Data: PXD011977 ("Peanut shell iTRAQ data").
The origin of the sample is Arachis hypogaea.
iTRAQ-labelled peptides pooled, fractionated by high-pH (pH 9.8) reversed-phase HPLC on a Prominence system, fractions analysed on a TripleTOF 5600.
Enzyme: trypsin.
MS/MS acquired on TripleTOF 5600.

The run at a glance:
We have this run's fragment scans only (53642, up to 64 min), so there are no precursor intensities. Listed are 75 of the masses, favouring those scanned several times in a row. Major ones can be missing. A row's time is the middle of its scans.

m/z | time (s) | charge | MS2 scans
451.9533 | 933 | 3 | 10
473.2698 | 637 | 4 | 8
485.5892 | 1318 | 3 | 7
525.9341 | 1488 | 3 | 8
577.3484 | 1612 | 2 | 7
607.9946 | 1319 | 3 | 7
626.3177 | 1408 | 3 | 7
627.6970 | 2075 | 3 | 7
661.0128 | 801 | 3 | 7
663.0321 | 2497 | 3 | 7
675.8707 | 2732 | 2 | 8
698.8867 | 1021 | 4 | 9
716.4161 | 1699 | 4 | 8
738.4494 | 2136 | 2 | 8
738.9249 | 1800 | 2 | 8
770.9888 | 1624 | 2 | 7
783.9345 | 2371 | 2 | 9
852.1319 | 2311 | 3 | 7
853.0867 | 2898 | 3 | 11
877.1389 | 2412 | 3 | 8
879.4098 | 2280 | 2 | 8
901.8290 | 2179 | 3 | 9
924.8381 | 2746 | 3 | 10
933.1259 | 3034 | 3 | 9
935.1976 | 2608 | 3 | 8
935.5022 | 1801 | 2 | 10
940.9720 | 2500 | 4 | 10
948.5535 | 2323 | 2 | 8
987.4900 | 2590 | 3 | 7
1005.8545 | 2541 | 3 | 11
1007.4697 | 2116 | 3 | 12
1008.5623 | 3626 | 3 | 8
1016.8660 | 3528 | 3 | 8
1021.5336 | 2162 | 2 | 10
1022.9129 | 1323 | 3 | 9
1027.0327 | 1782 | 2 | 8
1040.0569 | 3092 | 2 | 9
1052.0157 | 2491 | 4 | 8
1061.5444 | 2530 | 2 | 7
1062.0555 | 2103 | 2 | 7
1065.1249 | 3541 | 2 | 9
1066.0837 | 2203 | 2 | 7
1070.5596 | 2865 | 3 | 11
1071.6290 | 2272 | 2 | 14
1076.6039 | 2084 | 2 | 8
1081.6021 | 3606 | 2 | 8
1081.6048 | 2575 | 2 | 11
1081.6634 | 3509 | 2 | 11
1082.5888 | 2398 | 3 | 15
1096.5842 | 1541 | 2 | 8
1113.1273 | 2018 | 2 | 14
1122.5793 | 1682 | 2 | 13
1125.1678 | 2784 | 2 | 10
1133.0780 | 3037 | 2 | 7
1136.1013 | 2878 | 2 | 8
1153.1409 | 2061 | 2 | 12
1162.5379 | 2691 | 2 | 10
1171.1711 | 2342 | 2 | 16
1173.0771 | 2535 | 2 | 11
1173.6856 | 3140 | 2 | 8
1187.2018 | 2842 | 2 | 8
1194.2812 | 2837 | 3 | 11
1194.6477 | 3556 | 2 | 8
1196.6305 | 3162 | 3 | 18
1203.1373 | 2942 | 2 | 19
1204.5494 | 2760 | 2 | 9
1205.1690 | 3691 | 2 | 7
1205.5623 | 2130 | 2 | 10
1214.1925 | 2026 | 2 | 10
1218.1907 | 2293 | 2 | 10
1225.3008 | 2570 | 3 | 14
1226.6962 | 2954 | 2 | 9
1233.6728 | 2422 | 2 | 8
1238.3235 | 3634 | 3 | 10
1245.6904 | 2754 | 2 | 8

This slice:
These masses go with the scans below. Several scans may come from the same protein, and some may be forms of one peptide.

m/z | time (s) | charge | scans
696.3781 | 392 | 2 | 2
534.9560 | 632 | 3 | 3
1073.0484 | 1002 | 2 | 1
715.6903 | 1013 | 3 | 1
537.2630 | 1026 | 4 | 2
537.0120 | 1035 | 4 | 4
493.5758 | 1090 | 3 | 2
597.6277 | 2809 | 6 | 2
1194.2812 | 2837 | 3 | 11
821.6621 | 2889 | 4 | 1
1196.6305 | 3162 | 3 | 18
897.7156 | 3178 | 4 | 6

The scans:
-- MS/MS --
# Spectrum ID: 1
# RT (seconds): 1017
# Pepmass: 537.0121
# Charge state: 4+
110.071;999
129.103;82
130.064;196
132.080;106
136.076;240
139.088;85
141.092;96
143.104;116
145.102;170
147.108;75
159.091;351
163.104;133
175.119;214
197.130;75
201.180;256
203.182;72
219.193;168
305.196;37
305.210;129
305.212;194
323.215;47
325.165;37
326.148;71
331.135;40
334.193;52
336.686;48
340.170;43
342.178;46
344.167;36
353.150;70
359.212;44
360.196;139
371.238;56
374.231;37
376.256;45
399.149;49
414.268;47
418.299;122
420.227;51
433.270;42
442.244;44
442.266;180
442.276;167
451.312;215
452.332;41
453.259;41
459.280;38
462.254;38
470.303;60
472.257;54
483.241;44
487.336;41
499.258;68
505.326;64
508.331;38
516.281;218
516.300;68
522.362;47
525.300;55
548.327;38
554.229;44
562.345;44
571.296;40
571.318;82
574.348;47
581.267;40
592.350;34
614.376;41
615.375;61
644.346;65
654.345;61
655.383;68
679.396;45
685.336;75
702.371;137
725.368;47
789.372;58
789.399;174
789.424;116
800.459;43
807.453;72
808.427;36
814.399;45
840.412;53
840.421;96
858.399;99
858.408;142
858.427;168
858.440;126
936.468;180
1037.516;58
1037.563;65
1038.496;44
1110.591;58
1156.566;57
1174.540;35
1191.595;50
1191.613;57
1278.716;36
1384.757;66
Peak annotations:
| m/z | ion |
|---|---|
| 175.119 | y1 +R |
| 360.196 | y3 +AN |
| 516.281 | y5 +GV |
| 702.371 | y6 +W |
| 789.399 | y7 +S |
| 936.468 | y8 +F |
| 1037.516 | y9 +T |
| 442.276 | b1 +[iTRAQ8plex]-H |
| 571.318 | b2 +E |
| 336.686 | b3^2+ +T |
| 858.427 | b5 +AD |
| 442.244 | y4-NH3 |
| 499.258 | y5-NH3 |
| 685.336 | y6-NH3 |
| 1156.566 | y10-H2O |
| 654.345 | b3-H2O |
| 840.412 | b5-H2O |
| 1191.613 | b8-H2O |
| 342.178 | internal GVAN |
| 110.071 | imm H |
| 159.091 | imm W |
| 305.212 | intact tag |
Sequence: [iTRAQ8plex]-HETADIHTFSWGVANR
ID confidence: 0.99
Alternative assignments: none close
Source protein: Glutamine synthetase (Ahy_A05g022752, A0A445D1F4)

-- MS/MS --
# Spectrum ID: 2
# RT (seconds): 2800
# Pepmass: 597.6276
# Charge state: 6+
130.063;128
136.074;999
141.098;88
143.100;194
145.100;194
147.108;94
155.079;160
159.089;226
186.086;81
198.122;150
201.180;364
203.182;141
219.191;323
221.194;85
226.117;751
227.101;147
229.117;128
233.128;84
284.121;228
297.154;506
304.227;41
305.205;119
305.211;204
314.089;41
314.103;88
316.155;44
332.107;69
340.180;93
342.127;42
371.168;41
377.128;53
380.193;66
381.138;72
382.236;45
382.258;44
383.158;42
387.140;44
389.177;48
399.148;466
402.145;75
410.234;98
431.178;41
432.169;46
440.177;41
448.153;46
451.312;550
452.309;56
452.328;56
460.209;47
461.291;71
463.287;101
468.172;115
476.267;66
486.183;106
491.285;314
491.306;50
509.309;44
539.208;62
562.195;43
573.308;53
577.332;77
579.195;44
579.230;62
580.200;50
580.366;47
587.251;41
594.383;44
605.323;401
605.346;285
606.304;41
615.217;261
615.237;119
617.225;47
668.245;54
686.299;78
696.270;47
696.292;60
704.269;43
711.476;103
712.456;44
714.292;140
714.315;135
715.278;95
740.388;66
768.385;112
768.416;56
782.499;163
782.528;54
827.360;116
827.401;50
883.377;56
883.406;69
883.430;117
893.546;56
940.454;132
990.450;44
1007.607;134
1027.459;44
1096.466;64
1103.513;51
Peak annotations:
| m/z | ion |
|---|---|
| 451.312 | y1 +K[iTRAQ8plex] |
| 711.476 | y3 +IF |
| 782.499 | y4 +A |
| 1007.607 | y6 +PQ |
| 491.285 | b1 +[iTRAQ8plex]-W |
| 605.346 | b2 +N |
| 768.385 | b3 +Y |
| 883.430 | b4 +D |
| 940.454 | b5 +G |
| 1027.459 | b6 +S |
| 580.366 | y2-H2O |
| 893.546 | y5-NH3 |
| 1096.466 | b7-H2O |
| 463.287 | a1 |
| 577.332 | a2 |
| 740.388 | a3 |
| 226.117 | internal APG |
| 284.121 | internal PGE |
| 297.154 | internal QAP |
| 332.107 | internal EDS |
| 389.177 | internal YPQ |
| 399.148 | internal PGED |
| 410.234 | internal PQAI |
| 615.217 | internal PGEDSE |
| 136.074 | imm Y |
| 159.089 | imm W |
| 305.211 | intact tag |
Sequence: [iTRAQ8plex]-WNYDGSSTGQAPGEDSEVILYPQAIFK[iTRAQ8plex]
ID confidence: 0.90
Alternative assignments: none close
Source protein: Glutamine synthetase (Ahy_A05g022752, A0A445D1F4)

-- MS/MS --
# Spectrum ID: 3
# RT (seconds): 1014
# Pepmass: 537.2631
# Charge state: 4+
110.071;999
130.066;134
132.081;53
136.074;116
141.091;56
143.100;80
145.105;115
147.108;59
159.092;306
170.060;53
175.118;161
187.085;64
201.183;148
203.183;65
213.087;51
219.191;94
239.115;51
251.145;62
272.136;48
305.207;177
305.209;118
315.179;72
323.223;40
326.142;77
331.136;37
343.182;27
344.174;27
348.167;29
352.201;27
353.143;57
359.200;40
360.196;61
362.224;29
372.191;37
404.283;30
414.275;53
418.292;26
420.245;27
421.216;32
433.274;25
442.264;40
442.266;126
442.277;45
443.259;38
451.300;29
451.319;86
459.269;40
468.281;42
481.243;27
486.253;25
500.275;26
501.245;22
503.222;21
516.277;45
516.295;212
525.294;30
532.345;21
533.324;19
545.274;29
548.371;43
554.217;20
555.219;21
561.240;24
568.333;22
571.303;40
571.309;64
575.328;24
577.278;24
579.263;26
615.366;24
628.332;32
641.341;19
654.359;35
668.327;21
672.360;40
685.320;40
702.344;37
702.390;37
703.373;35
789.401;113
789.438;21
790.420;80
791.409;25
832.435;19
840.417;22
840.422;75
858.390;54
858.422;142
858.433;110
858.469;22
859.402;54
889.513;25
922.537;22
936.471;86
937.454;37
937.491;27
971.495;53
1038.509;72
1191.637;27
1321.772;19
Peak annotations:
| m/z | ion |
|---|---|
| 175.118 | y1 +R |
| 360.196 | y3 +AN |
| 459.269 | y4 +V |
| 516.295 | y5 +G |
| 789.401 | y7 +SW |
| 936.471 | y8 +F |
| 442.266 | b1 +[iTRAQ8plex]-H |
| 571.309 | b2 +E |
| 672.360 | b3 +T |
| 858.422 | b5 +AD |
| 971.495 | b6 +I |
| 486.253 | b6^2+ |
| 272.136 | y2-NH3 |
| 654.359 | b3-H2O |
| 840.417 | b5-H2O |
| 414.275 | a1 |
| 239.115 | internal HT |
| 331.136 | internal SWG |
| 110.071 | imm H |
| 159.092 | imm W |
| 305.209 | intact tag |
Sequence: [iTRAQ8plex]-HETADIHTFSWGVANR at M+1
ID confidence: 0.55
Alternative assignments: none close
Source protein: Glutamine synthetase (Ahy_A05g022752, A0A445D1F4), if the peptide is right

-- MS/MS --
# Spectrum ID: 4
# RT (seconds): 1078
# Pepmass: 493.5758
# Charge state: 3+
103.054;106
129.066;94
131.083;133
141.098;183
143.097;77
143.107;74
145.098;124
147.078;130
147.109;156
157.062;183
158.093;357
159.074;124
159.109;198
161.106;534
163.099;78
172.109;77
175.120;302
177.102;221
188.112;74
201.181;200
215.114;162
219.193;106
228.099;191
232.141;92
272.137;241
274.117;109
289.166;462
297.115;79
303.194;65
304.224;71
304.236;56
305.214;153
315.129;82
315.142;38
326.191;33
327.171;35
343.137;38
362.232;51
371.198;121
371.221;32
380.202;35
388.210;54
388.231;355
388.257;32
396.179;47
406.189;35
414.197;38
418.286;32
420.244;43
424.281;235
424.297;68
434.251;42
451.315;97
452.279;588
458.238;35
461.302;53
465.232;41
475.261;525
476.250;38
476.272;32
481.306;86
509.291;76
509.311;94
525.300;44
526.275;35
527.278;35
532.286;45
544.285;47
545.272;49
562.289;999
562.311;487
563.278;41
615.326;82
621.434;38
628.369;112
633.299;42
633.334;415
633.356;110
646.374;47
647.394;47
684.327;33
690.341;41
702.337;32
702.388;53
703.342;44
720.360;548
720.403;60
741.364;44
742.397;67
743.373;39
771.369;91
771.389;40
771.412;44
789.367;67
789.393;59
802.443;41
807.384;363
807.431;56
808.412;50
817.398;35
Peak annotations: no assignments
Sequence: none found

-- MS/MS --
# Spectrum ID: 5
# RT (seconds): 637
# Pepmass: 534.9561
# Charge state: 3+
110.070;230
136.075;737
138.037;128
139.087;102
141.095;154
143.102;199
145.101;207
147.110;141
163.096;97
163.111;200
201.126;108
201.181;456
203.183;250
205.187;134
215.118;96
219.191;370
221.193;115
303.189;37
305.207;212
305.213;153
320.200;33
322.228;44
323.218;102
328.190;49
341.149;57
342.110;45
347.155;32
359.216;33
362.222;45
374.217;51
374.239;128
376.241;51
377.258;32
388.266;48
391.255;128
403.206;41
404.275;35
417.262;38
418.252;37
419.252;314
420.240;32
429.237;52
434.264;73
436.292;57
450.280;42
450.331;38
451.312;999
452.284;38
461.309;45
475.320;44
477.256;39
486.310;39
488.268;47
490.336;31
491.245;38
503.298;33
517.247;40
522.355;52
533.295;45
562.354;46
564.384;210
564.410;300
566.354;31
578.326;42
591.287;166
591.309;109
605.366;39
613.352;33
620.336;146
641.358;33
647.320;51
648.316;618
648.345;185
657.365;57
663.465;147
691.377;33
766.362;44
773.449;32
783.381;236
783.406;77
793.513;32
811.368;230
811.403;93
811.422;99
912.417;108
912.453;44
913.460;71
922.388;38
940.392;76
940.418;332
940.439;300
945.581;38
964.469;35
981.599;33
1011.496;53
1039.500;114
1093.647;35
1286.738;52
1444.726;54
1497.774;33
Peak annotations:
| m/z | ion |
|---|---|
| 451.312 | y1 +K[iTRAQ8plex] |
| 564.410 | y2 +I |
| 663.465 | y3 +V |
| 419.252 | b1 +[iTRAQ8plex]-N |
| 591.309 | b3 +DG |
| 648.316 | b4 +G |
| 811.403 | b5 +Y |
| 940.439 | b6 +E |
| 1039.500 | b7 +V |
| 517.247 | b2-NH3 |
| 391.255 | a1 |
| 136.075 | imm Y |
| 305.213 | intact tag |
Sequence: [iTRAQ8plex]-NDGGYEVIK[iTRAQ8plex]
ID confidence: 0.98
Alternative assignments: none close
Source protein: Glutamine synthetase (Ahy_A05g022752, A0A445D1F4)

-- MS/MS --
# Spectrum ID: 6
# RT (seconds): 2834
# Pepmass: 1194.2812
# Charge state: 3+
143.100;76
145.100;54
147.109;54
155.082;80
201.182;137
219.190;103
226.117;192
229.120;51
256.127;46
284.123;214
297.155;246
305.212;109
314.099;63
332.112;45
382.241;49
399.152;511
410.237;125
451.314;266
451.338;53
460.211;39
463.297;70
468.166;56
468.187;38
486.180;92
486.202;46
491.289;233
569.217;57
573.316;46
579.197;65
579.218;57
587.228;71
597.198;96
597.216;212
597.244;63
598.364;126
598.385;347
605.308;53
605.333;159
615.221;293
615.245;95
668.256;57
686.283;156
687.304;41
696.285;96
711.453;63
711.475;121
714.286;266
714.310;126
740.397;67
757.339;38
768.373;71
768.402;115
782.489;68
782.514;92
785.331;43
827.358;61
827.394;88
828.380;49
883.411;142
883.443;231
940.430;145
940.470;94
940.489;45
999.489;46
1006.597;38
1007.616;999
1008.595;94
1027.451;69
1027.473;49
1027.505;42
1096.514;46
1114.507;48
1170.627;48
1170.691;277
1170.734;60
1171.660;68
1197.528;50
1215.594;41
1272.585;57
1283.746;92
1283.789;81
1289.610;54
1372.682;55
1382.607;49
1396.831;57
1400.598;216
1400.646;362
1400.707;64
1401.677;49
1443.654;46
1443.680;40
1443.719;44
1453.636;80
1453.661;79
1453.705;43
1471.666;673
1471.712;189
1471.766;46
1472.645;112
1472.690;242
The same neutral mass as scan 2, at another charge. Shared peaks include that scan's b2, b3, b4, b6, y1, y3, y4 and y6.
Peak annotations:
| m/z | ion |
|---|---|
| 451.314 | y1 +K[iTRAQ8plex] |
| 598.385 | y2 +F |
| 711.475 | y3 +I |
| 782.514 | y4 +A |
| 1007.616 | y6 +PQ |
| 1170.691 | y7 +Y |
| 1283.746 | y8 +L |
| 1396.831 | y9 +I |
| 491.289 | b1 +[iTRAQ8plex]-W |
| 605.333 | b2 +N |
| 768.402 | b3 +Y |
| 883.411 | b4 +D |
| 940.430 | b5 +G |
| 1027.473 | b6 +S |
| 1114.507 | b7 +S |
| 1272.585 | b9 +TG |
| 1400.646 | b10 +Q |
| 1471.666 | b11 +A |
| 1096.514 | b7-H2O |
| 1197.528 | b8-H2O |
| 1382.607 | b10-H2O |
| 1453.661 | b11-H2O |
| 463.297 | a1 |
| 740.397 | a3 |
| 1443.680 | a11 |
| 226.117 | internal APG |
| 284.123 | internal PGE |
| 297.155 | internal QAP |
| 399.152 | internal PGED |
| 410.237 | internal PQAI |
| 486.180 | internal PGEDS |
| 615.221 | internal PGEDSE |
| 305.212 | intact tag |
Sequence: [iTRAQ8plex]-WNYDGSSTGQAPGEDSEVILYPQAIFK[iTRAQ8plex]
ID confidence: 0.99
Alternative assignments: none close
Source protein: Glutamine synthetase (Ahy_A05g022752, A0A445D1F4)

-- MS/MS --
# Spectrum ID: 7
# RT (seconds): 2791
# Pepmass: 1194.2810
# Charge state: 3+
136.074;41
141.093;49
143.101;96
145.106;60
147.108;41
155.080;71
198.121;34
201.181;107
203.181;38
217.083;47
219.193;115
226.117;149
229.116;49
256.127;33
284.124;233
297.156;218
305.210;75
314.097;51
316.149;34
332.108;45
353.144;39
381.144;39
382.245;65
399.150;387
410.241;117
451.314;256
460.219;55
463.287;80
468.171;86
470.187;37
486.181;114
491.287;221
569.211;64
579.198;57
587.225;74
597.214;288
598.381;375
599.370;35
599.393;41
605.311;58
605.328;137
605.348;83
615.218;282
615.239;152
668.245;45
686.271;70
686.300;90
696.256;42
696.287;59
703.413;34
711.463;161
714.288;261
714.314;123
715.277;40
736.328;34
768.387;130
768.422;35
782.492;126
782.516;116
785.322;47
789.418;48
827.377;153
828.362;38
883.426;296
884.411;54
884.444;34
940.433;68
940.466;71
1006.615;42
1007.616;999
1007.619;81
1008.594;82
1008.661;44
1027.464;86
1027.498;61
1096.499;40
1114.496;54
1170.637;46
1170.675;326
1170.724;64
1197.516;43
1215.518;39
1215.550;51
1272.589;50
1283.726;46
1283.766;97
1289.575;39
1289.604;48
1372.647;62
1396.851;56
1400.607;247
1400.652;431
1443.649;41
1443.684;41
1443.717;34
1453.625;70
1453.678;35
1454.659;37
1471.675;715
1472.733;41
The same precursor as scan 6. Recurring here: that scan's y1, y2, y3, y4, y6, y7, y8 and y9.
Peak annotations:
| m/z | ion |
|---|---|
| 451.314 | y1 +K[iTRAQ8plex] |
| 598.381 | y2 +F |
| 711.463 | y3 +I |
| 782.516 | y4 +A |
| 1007.619 | y6 +PQ |
| 1170.675 | y7 +Y |
| 1283.766 | y8 +L |
| 1396.851 | y9 +I |
| 491.287 | b1 +[iTRAQ8plex]-W |
| 605.328 | b2 +N |
| 768.387 | b3 +Y |
| 883.426 | b4 +D |
| 940.433 | b5 +G |
| 1027.464 | b6 +S |
| 1114.496 | b7 +S |
| 1215.550 | b8 +T |
| 1272.589 | b9 +G |
| 1400.652 | b10 +Q |
| 1471.675 | b11 +A |
| 1096.499 | b7-H2O |
| 1453.678 | b11-H2O |
| 1454.659 | b11-NH3 |
| 463.287 | a1 |
| 226.117 | internal APG |
| 284.124 | internal PGE |
| 297.156 | internal QAP |
| 314.097 | internal EDS-H2O |
| 316.149 | internal SEV |
| 332.108 | internal EDS |
| 399.150 | internal PGED |
| 460.219 | internal YPQA |
| 486.181 | internal PGEDS |
| 615.218 | internal PGEDSE |
| 136.074 | imm Y |
| 305.210 | intact tag |
Sequence: [iTRAQ8plex]-WNYDGSSTGQAPGEDSEVILYPQAIFK[iTRAQ8plex]
ID confidence: 0.99
Alternative assignments: none close
Source protein: Glutamine synthetase (Ahy_A05g022752, A0A445D1F4)

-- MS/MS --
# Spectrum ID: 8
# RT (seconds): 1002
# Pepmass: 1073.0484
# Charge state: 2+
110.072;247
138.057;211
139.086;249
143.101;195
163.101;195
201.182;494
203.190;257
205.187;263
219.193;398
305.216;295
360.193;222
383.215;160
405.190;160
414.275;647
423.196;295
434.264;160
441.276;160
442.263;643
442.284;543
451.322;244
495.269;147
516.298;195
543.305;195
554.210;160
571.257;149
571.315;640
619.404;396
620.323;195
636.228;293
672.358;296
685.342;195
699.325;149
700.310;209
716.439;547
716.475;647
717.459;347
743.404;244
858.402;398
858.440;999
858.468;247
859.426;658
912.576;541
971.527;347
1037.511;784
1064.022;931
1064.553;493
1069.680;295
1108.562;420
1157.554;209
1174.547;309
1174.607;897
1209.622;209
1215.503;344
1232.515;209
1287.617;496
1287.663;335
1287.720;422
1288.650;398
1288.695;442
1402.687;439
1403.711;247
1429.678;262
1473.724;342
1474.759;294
Same neutral mass as scan 1, in a different charge state and at about the same time. Shared peaks include scan 1's b2, b5, y3 and y9.
Peak annotations:
| m/z | ion |
|---|---|
| 360.193 | y3 +ANR |
| 516.298 | y5 +GV |
| 1037.511 | y9 |
| 1287.663 | y11 +IH |
| 1402.687 | y12 +D |
| 1473.724 | y13 +A |
| 442.263 | b1 +[iTRAQ8plex]-H |
| 571.315 | b2 +E |
| 672.358 | b3 +T |
| 743.404 | b4 +A |
| 858.440 | b5 +D |
| 971.527 | b6 +I |
| 1108.562 | b7 +H |
| 1209.622 | b8 +T |
| 685.342 | y6-NH3 |
| 1157.554 | y10-NH3 |
| 414.275 | a1 |
| 1064.022 | p-H2O^2+ |
| 110.072 | imm H |
Sequence: [iTRAQ8plex]-HETADIHTFSWGVANR
ID confidence: 0.99
Alternative assignments: none close
Source protein: Glutamine synthetase (Ahy_A05g022752, A0A445D1F4)

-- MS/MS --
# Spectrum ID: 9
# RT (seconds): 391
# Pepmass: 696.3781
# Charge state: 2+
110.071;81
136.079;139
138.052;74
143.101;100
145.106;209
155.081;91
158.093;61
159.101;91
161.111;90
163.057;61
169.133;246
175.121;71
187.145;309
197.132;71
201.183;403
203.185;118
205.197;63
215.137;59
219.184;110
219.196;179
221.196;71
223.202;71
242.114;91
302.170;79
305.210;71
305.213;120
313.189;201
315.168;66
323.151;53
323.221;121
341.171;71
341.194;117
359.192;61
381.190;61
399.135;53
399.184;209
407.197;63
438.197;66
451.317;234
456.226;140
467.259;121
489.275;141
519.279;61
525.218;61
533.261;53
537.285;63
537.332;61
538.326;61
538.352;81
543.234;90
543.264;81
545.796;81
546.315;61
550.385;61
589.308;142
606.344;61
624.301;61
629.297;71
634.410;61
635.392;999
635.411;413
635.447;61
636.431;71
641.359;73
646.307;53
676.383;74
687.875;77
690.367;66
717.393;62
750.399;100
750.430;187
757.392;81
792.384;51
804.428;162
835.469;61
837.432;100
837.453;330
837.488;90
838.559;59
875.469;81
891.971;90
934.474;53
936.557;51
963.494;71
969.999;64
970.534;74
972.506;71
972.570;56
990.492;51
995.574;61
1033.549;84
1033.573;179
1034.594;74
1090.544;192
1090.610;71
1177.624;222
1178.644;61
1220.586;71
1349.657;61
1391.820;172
Peak annotations:
| m/z | ion |
|---|---|
| 451.317 | y1 +K[iTRAQ8plex] |
| 538.352 | y2 +S |
| 635.411 | y3 +P |
| 750.430 | y4 +D |
| 837.453 | y5 +S |
| 1033.573 | y7 +PV |
| 1090.610 | y8 +G |
| 545.796 | y8^2+ |
| 1177.624 | y9 +S |
| 215.137 | b2 +TI |
| 302.170 | b3 +S |
| 359.192 | b4 +G |
| 537.285 | y8-NH3^2+ |
| 197.132 | b2-H2O |
| 187.145 | a2 |
| 687.875 | p-NH3^2+ |
| 242.114 | internal SGP |
| 399.184 | internal PVSD |
| 305.213 | intact tag |
Sequence: TISGPVSDPSK[iTRAQ8plex]
ID confidence: 0.98
Alternative assignments: none close
Source protein: Glutamine synthetase (Ahy_A05g022752, A0A445D1F4)

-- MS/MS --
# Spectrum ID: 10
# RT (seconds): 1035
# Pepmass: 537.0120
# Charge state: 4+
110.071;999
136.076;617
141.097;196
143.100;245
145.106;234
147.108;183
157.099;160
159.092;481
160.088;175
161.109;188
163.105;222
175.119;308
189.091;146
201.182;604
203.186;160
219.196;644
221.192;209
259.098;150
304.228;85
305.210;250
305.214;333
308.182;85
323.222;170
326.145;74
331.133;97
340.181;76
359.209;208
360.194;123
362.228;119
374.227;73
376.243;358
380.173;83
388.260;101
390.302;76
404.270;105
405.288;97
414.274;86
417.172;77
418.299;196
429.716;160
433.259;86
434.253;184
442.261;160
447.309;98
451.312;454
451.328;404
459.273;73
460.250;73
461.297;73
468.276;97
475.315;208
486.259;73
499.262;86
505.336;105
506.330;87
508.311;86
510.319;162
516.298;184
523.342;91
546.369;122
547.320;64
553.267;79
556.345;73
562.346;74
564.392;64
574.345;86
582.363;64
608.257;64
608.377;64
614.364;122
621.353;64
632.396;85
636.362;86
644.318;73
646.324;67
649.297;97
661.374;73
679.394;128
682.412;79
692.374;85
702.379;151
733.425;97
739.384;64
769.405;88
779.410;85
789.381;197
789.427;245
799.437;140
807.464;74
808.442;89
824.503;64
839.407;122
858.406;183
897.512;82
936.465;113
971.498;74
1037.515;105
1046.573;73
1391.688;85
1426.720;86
The same precursor as scan 1 and at about the same time. Recurring here: scan 1's y1, y3, y6, y8 and y9.
Peak annotations:
| m/z | ion |
|---|---|
| 175.119 | y1 +R |
| 360.194 | y3 +AN |
| 459.273 | y4 +V |
| 516.298 | y5 +G |
| 702.379 | y6 +W |
| 936.465 | y8 +FS |
| 1037.515 | y9 +T |
| 429.716 | b5^2+ |
| 971.498 | b6 +I |
| 486.259 | b6^2+ |
| 499.262 | y5-NH3 |
| 414.274 | a1 |
| 110.071 | imm H |
| 159.092 | imm W |
| 305.214 | intact tag |
Sequence: [iTRAQ8plex]-HETADIHTFSWGVANR
ID confidence: 0.98
Alternative assignments: none close
Source protein: Glutamine synthetase (Ahy_A05g022752, A0A445D1F4)

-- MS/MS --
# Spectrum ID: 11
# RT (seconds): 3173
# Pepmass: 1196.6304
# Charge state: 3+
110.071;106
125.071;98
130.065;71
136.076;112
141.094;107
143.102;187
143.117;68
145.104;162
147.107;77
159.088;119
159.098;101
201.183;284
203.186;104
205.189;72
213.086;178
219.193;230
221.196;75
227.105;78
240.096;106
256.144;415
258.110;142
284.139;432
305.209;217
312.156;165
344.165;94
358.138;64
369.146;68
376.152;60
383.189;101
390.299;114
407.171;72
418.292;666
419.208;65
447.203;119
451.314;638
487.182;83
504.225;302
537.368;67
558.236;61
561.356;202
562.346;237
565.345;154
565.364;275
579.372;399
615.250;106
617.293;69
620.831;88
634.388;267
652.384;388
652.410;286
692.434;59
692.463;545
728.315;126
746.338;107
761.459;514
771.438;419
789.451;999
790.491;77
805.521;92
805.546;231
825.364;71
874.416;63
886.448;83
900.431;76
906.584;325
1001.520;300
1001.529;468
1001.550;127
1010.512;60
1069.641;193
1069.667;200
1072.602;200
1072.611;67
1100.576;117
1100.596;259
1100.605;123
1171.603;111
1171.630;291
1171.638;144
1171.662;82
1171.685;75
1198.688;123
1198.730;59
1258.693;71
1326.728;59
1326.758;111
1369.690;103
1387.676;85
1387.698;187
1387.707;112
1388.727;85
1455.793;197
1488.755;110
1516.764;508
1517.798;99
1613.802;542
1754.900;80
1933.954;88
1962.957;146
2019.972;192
Peak annotations:
| m/z | ion |
|---|---|
| 451.314 | y1 +K[iTRAQ8plex] |
| 579.372 | y2 +Q |
| 692.463 | y3 +L |
| 805.546 | y4 +L |
| 906.584 | y5 +T |
| 1069.667 | y6 +Y |
| 1198.688 | y7 +E |
| 1326.758 | y8 +Q |
| 1455.793 | y9 +E |
| 418.292 | b1 +[iTRAQ8plex]-I |
| 565.364 | b2 +F |
| 652.410 | b3 +S |
| 789.451 | b4 +H |
| 1001.529 | b6 +PD |
| 1100.605 | b7 +V |
| 1171.638 | b8 +A |
| 1258.693 | b9 +S |
| 1387.707 | b10 +E |
| 1516.764 | b11 +E |
| 1613.802 | b12 +P |
| 900.431 | b13^2+ +W |
| 1962.957 | b14 +Y |
| 2019.972 | b15 +G |
| 562.346 | y2-NH3 |
| 634.388 | b3-H2O |
| 771.438 | b4-H2O |
| 620.831 | b9-H2O^2+ |
| 1369.690 | b10-H2O |
| 390.299 | a1 |
| 537.368 | a2 |
| 761.459 | a4 |
| 1072.602 | a7 |
| 1488.755 | a11 |
| 213.086 | internal PD |
| 240.096 | internal EQ-H2O |
| 256.144 | internal PW-CO |
| 258.110 | internal EQ |
| 284.139 | internal PW |
| 312.156 | internal PDV |
| 383.189 | internal PDVA |
| 407.171 | internal WYG |
| 447.203 | internal PWY |
| 504.225 | internal PWYG |
| 110.071 | imm H |
| 136.076 | imm Y |
| 305.209 | intact tag |
Sequence: [iTRAQ8plex]-IFSHPDVASEEPWYGIEQEYTLLQK[iTRAQ8plex]
ID confidence: 0.99
Alternative assignments: none close
Source protein: Glutamine synthetase (Ahy_A05g022752, A0A445D1F4)

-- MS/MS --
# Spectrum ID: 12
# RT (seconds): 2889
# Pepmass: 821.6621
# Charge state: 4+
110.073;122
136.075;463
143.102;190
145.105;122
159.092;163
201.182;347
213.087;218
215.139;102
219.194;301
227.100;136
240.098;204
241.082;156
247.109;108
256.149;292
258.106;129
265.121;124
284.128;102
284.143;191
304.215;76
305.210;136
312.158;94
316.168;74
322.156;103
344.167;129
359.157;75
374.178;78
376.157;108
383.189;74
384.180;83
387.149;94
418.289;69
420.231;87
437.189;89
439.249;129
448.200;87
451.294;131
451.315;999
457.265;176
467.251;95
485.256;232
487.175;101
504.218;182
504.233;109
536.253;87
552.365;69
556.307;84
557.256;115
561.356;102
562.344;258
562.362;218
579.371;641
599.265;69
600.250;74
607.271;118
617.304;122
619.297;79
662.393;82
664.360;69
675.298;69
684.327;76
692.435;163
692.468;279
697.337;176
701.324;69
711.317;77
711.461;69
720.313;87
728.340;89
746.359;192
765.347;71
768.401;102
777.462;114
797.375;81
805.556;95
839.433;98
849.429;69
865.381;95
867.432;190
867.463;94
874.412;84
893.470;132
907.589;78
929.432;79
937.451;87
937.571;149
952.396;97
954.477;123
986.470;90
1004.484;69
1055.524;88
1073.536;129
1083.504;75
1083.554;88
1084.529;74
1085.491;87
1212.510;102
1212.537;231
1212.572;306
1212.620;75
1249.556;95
Relative to scan 11, the neutral mass is about 304.25 Da lighter. The peaks in common include scan 11's y1, y2, y3 and y4. Shifted by that mass: scan 11's b11 to 1212.537.
Peak annotations:
| m/z | ion |
|---|---|
| 451.315 | y1 +K[iTRAQ8plex] |
| 579.371 | y2 +Q |
| 692.468 | y3 +L |
| 805.556 | y4 +L |
| 485.256 | b4 |
| 697.337 | b6 +PD |
| 867.432 | b8 +VA |
| 954.477 | b9 +S |
| 1083.504 | b10 +E |
| 1212.537 | b11 +E |
| 562.344 | y2-NH3 |
| 849.429 | b8-H2O |
| 1055.524 | a10 |
| 312.158 | internal PDV |
| 387.149 | internal EQE |
| 599.265 | internal PDVASE |
| 110.073 | imm H |
| 136.075 | imm Y |
| 159.092 | imm W |
Sequence: IFSHPDVASEEPWYGIEQEYTLLQK[iTRAQ8plex]
ID confidence: 0.90
Alternative assignments: none close
Source protein: Glutamine synthetase (Ahy_A05g022752, A0A445D1F4)

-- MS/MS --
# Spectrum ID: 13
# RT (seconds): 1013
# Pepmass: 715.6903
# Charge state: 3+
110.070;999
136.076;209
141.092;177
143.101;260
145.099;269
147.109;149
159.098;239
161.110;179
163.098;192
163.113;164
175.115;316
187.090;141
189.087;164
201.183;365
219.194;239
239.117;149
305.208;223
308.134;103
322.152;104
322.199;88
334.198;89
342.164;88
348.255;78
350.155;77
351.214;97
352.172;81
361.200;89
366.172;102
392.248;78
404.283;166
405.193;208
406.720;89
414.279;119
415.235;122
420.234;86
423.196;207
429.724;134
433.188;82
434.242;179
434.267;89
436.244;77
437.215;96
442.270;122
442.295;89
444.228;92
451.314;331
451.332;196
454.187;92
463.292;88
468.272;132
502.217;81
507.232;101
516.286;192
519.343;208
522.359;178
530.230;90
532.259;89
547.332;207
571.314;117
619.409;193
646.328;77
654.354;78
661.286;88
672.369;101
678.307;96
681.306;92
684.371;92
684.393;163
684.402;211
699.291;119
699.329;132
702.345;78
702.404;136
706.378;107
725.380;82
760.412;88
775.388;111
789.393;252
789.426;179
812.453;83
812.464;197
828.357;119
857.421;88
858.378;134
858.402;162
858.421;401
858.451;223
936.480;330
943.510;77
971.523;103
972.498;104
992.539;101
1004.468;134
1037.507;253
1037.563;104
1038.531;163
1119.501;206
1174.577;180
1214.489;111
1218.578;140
Same neutral mass as scan 1, at another charge and at about the same time. The peaks in common include that scan's b1, b2, b5, y5, y7, y8 and y9.
Peak annotations:
| m/z | ion |
|---|---|
| 516.286 | y5 |
| 789.393 | y7 +SW |
| 936.480 | y8 +F |
| 1037.507 | y9 +T |
| 1174.577 | y10 +H |
| 442.270 | b1 +[iTRAQ8plex]-H |
| 571.314 | b2 +E |
| 672.369 | b3 +T |
| 858.421 | b5 +AD |
| 429.724 | b5^2+ |
| 971.523 | b6 +I |
| 654.354 | b3-H2O |
| 725.380 | b4-H2O |
| 414.279 | a1 |
| 943.510 | a6 |
| 437.215 | internal ADIH |
| 110.070 | imm H |
Sequence: [iTRAQ8plex]-HETADIHTFSWGVANR
ID confidence: 0.99
Alternative assignments: none close
Source protein: Glutamine synthetase (Ahy_A05g022752, A0A445D1F4)

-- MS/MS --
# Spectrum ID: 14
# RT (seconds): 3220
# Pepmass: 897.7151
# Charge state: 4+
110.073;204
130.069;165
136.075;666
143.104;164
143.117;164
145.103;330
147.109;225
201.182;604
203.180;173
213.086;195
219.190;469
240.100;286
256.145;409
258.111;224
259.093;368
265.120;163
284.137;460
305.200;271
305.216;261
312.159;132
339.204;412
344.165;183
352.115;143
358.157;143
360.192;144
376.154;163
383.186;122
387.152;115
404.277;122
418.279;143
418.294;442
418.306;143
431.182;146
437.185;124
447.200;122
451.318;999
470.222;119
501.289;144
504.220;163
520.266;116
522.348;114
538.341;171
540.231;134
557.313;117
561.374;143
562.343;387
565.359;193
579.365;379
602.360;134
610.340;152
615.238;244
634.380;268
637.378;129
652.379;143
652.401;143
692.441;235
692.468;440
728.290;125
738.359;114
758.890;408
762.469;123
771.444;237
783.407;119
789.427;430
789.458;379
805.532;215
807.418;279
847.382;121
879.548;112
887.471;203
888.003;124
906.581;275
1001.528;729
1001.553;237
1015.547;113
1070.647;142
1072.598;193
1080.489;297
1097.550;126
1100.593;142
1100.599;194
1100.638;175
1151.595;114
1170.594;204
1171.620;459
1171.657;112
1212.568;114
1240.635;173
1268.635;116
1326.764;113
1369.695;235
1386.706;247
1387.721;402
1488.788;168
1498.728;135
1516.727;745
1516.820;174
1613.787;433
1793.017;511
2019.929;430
Same neutral mass as scan 11, at another charge. Shared peaks include that scan's b10, b12, y1, y2, y3, y4, y5 and y8.
Peak annotations:
| m/z | ion |
|---|---|
| 451.318 | y1 +K[iTRAQ8plex] |
| 579.365 | y2 +Q |
| 692.468 | y3 +L |
| 805.532 | y4 +L |
| 906.581 | y5 +T |
| 1326.764 | y8 +QEY |
| 418.294 | b1 +[iTRAQ8plex]-I |
| 565.359 | b2 +F |
| 652.401 | b3 +S |
| 789.458 | b4 +H |
| 1001.528 | b6 +PD |
| 1100.599 | b7 +V |
| 1171.657 | b8 +A |
| 1387.721 | b10 +SE |
| 758.890 | b11^2+ +E |
| 1613.787 | b12 +P |
| 807.418 | b12^2+ |
| 562.343 | y2-NH3 |
| 634.380 | b3-H2O |
| 771.444 | b4-H2O |
| 1369.695 | b10-H2O |
| 1498.728 | b11-H2O |
| 387.152 | internal EQE |
| 447.200 | internal PWY |
| 470.222 | internal PDVAS |
| 504.220 | internal PWYG |
| 110.073 | imm H |
| 136.075 | imm Y |
Sequence: [iTRAQ8plex]-IFSHPDVASEEPWYGIEQEYTLLQK[iTRAQ8plex]
ID confidence: 0.99
Alternative assignments: none close
Source protein: Glutamine synthetase (Ahy_A05g022752, A0A445D1F4)

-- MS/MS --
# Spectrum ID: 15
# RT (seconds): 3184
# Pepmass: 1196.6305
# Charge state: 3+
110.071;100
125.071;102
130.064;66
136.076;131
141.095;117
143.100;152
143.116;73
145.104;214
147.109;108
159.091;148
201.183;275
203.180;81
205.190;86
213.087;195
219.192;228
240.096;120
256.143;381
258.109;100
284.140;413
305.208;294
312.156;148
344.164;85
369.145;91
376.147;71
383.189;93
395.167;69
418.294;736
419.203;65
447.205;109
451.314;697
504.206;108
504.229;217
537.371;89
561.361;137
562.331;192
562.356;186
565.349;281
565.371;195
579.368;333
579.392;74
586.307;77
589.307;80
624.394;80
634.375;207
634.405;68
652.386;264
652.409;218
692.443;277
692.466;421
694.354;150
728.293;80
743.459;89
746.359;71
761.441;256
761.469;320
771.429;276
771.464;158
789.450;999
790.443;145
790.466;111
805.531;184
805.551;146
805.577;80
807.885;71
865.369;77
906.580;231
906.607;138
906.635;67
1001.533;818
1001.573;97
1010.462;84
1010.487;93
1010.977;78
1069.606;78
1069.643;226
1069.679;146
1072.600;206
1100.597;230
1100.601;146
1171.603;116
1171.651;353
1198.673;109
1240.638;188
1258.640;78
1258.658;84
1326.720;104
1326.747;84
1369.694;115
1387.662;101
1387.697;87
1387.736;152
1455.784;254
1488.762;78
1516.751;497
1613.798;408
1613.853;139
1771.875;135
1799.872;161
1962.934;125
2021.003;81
The same precursor as scan 11 and at about the same time. The peaks in common include that scan's y1, y2, y3, y4, y5, y7, y8 and y9.
Peak annotations:
| m/z | ion |
|---|---|
| 451.314 | y1 +K[iTRAQ8plex] |
| 579.368 | y2 +Q |
| 692.466 | y3 +L |
| 805.551 | y4 +L |
| 906.580 | y5 +T |
| 1069.643 | y6 +Y |
| 1198.673 | y7 +E |
| 1326.747 | y8 +Q |
| 1455.784 | y9 +E |
| 418.294 | b1 +[iTRAQ8plex]-I |
| 565.371 | b2 +F |
| 652.386 | b3 +S |
| 789.450 | b4 +H |
| 1001.533 | b6 +PD |
| 1100.601 | b7 +V |
| 1171.651 | b8 +A |
| 1258.658 | b9 +S |
| 1387.697 | b10 +E |
| 694.354 | b10^2+ |
| 1516.751 | b11 +E |
| 1613.798 | b12 +P |
| 1799.872 | b13 +W |
| 1962.934 | b14 +Y |
| 1010.487 | b15^2+ +G |
| 561.361 | y2-H2O |
| 562.356 | y2-NH3 |
| 634.375 | b3-H2O |
| 771.429 | b4-H2O |
| 1240.638 | b9-H2O |
| 1369.694 | b10-H2O |
| 537.371 | a2 |
| 624.394 | a3 |
| 1072.600 | a7 |
| 1771.875 | a13 |
| 213.087 | internal PD |
| 256.143 | internal PW-CO |
| 284.140 | internal PW |
| 383.189 | internal PDVA |
| 110.071 | imm H |
| 136.076 | imm Y |
| 159.091 | imm W |
| 305.208 | intact tag |
Sequence: [iTRAQ8plex]-IFSHPDVASEEPWYGIEQEYTLLQK[iTRAQ8plex]
ID confidence: 0.99
Alternative assignments: none close
Source protein: Glutamine synthetase (Ahy_A05g022752, A0A445D1F4)

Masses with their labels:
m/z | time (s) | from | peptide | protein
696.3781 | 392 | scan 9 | TISGPVSDPSK[iTRAQ8plex] | Glutamine synthetase (A0A445D1F4)
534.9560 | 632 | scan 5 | [iTRAQ8plex]-NDGGYEVIK[iTRAQ8plex] | Glutamine synthetase (A0A445D1F4)
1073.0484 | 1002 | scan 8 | [iTRAQ8plex]-HETADIHTFSWGVANR | Glutamine synthetase (A0A445D1F4)
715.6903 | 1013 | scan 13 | [iTRAQ8plex]-HETADIHTFSWGVANR | Glutamine synthetase (A0A445D1F4)
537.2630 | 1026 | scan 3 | [iTRAQ8plex]-HETADIHTFSWGVANR at M+1 (uncertain) | Glutamine synthetase (A0A445D1F4), if the peptide is right
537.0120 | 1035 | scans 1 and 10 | [iTRAQ8plex]-HETADIHTFSWGVANR | Glutamine synthetase (A0A445D1F4)
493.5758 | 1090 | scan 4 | not assigned | -
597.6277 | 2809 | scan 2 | [iTRAQ8plex]-WNYDGSSTGQAPGEDSEVILYPQAIFK[iTRAQ8plex] | Glutamine synthetase (A0A445D1F4)
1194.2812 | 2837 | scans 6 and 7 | [iTRAQ8plex]-WNYDGSSTGQAPGEDSEVILYPQAIFK[iTRAQ8plex] | Glutamine synthetase (A0A445D1F4)
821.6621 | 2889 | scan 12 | IFSHPDVASEEPWYGIEQEYTLLQK[iTRAQ8plex] | Glutamine synthetase (A0A445D1F4)
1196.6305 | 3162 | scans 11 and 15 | [iTRAQ8plex]-IFSHPDVASEEPWYGIEQEYTLLQK[iTRAQ8plex] | Glutamine synthetase (A0A445D1F4)
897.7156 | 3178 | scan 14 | [iTRAQ8plex]-IFSHPDVASEEPWYGIEQEYTLLQK[iTRAQ8plex] | Glutamine synthetase (A0A445D1F4)

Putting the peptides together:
- Scans 1, 2, 5, 6, 7, 8, 9, 10, 11, 12, 13, 14 and 15: 5 peptides of Glutamine synthetase (Ahy_A05g022752, A0A445D1F4). These scans cover residues 40-50, 54-80, 114-138, 260-268 and 297-312 of its 357 residues. Scan 3 may belong here too.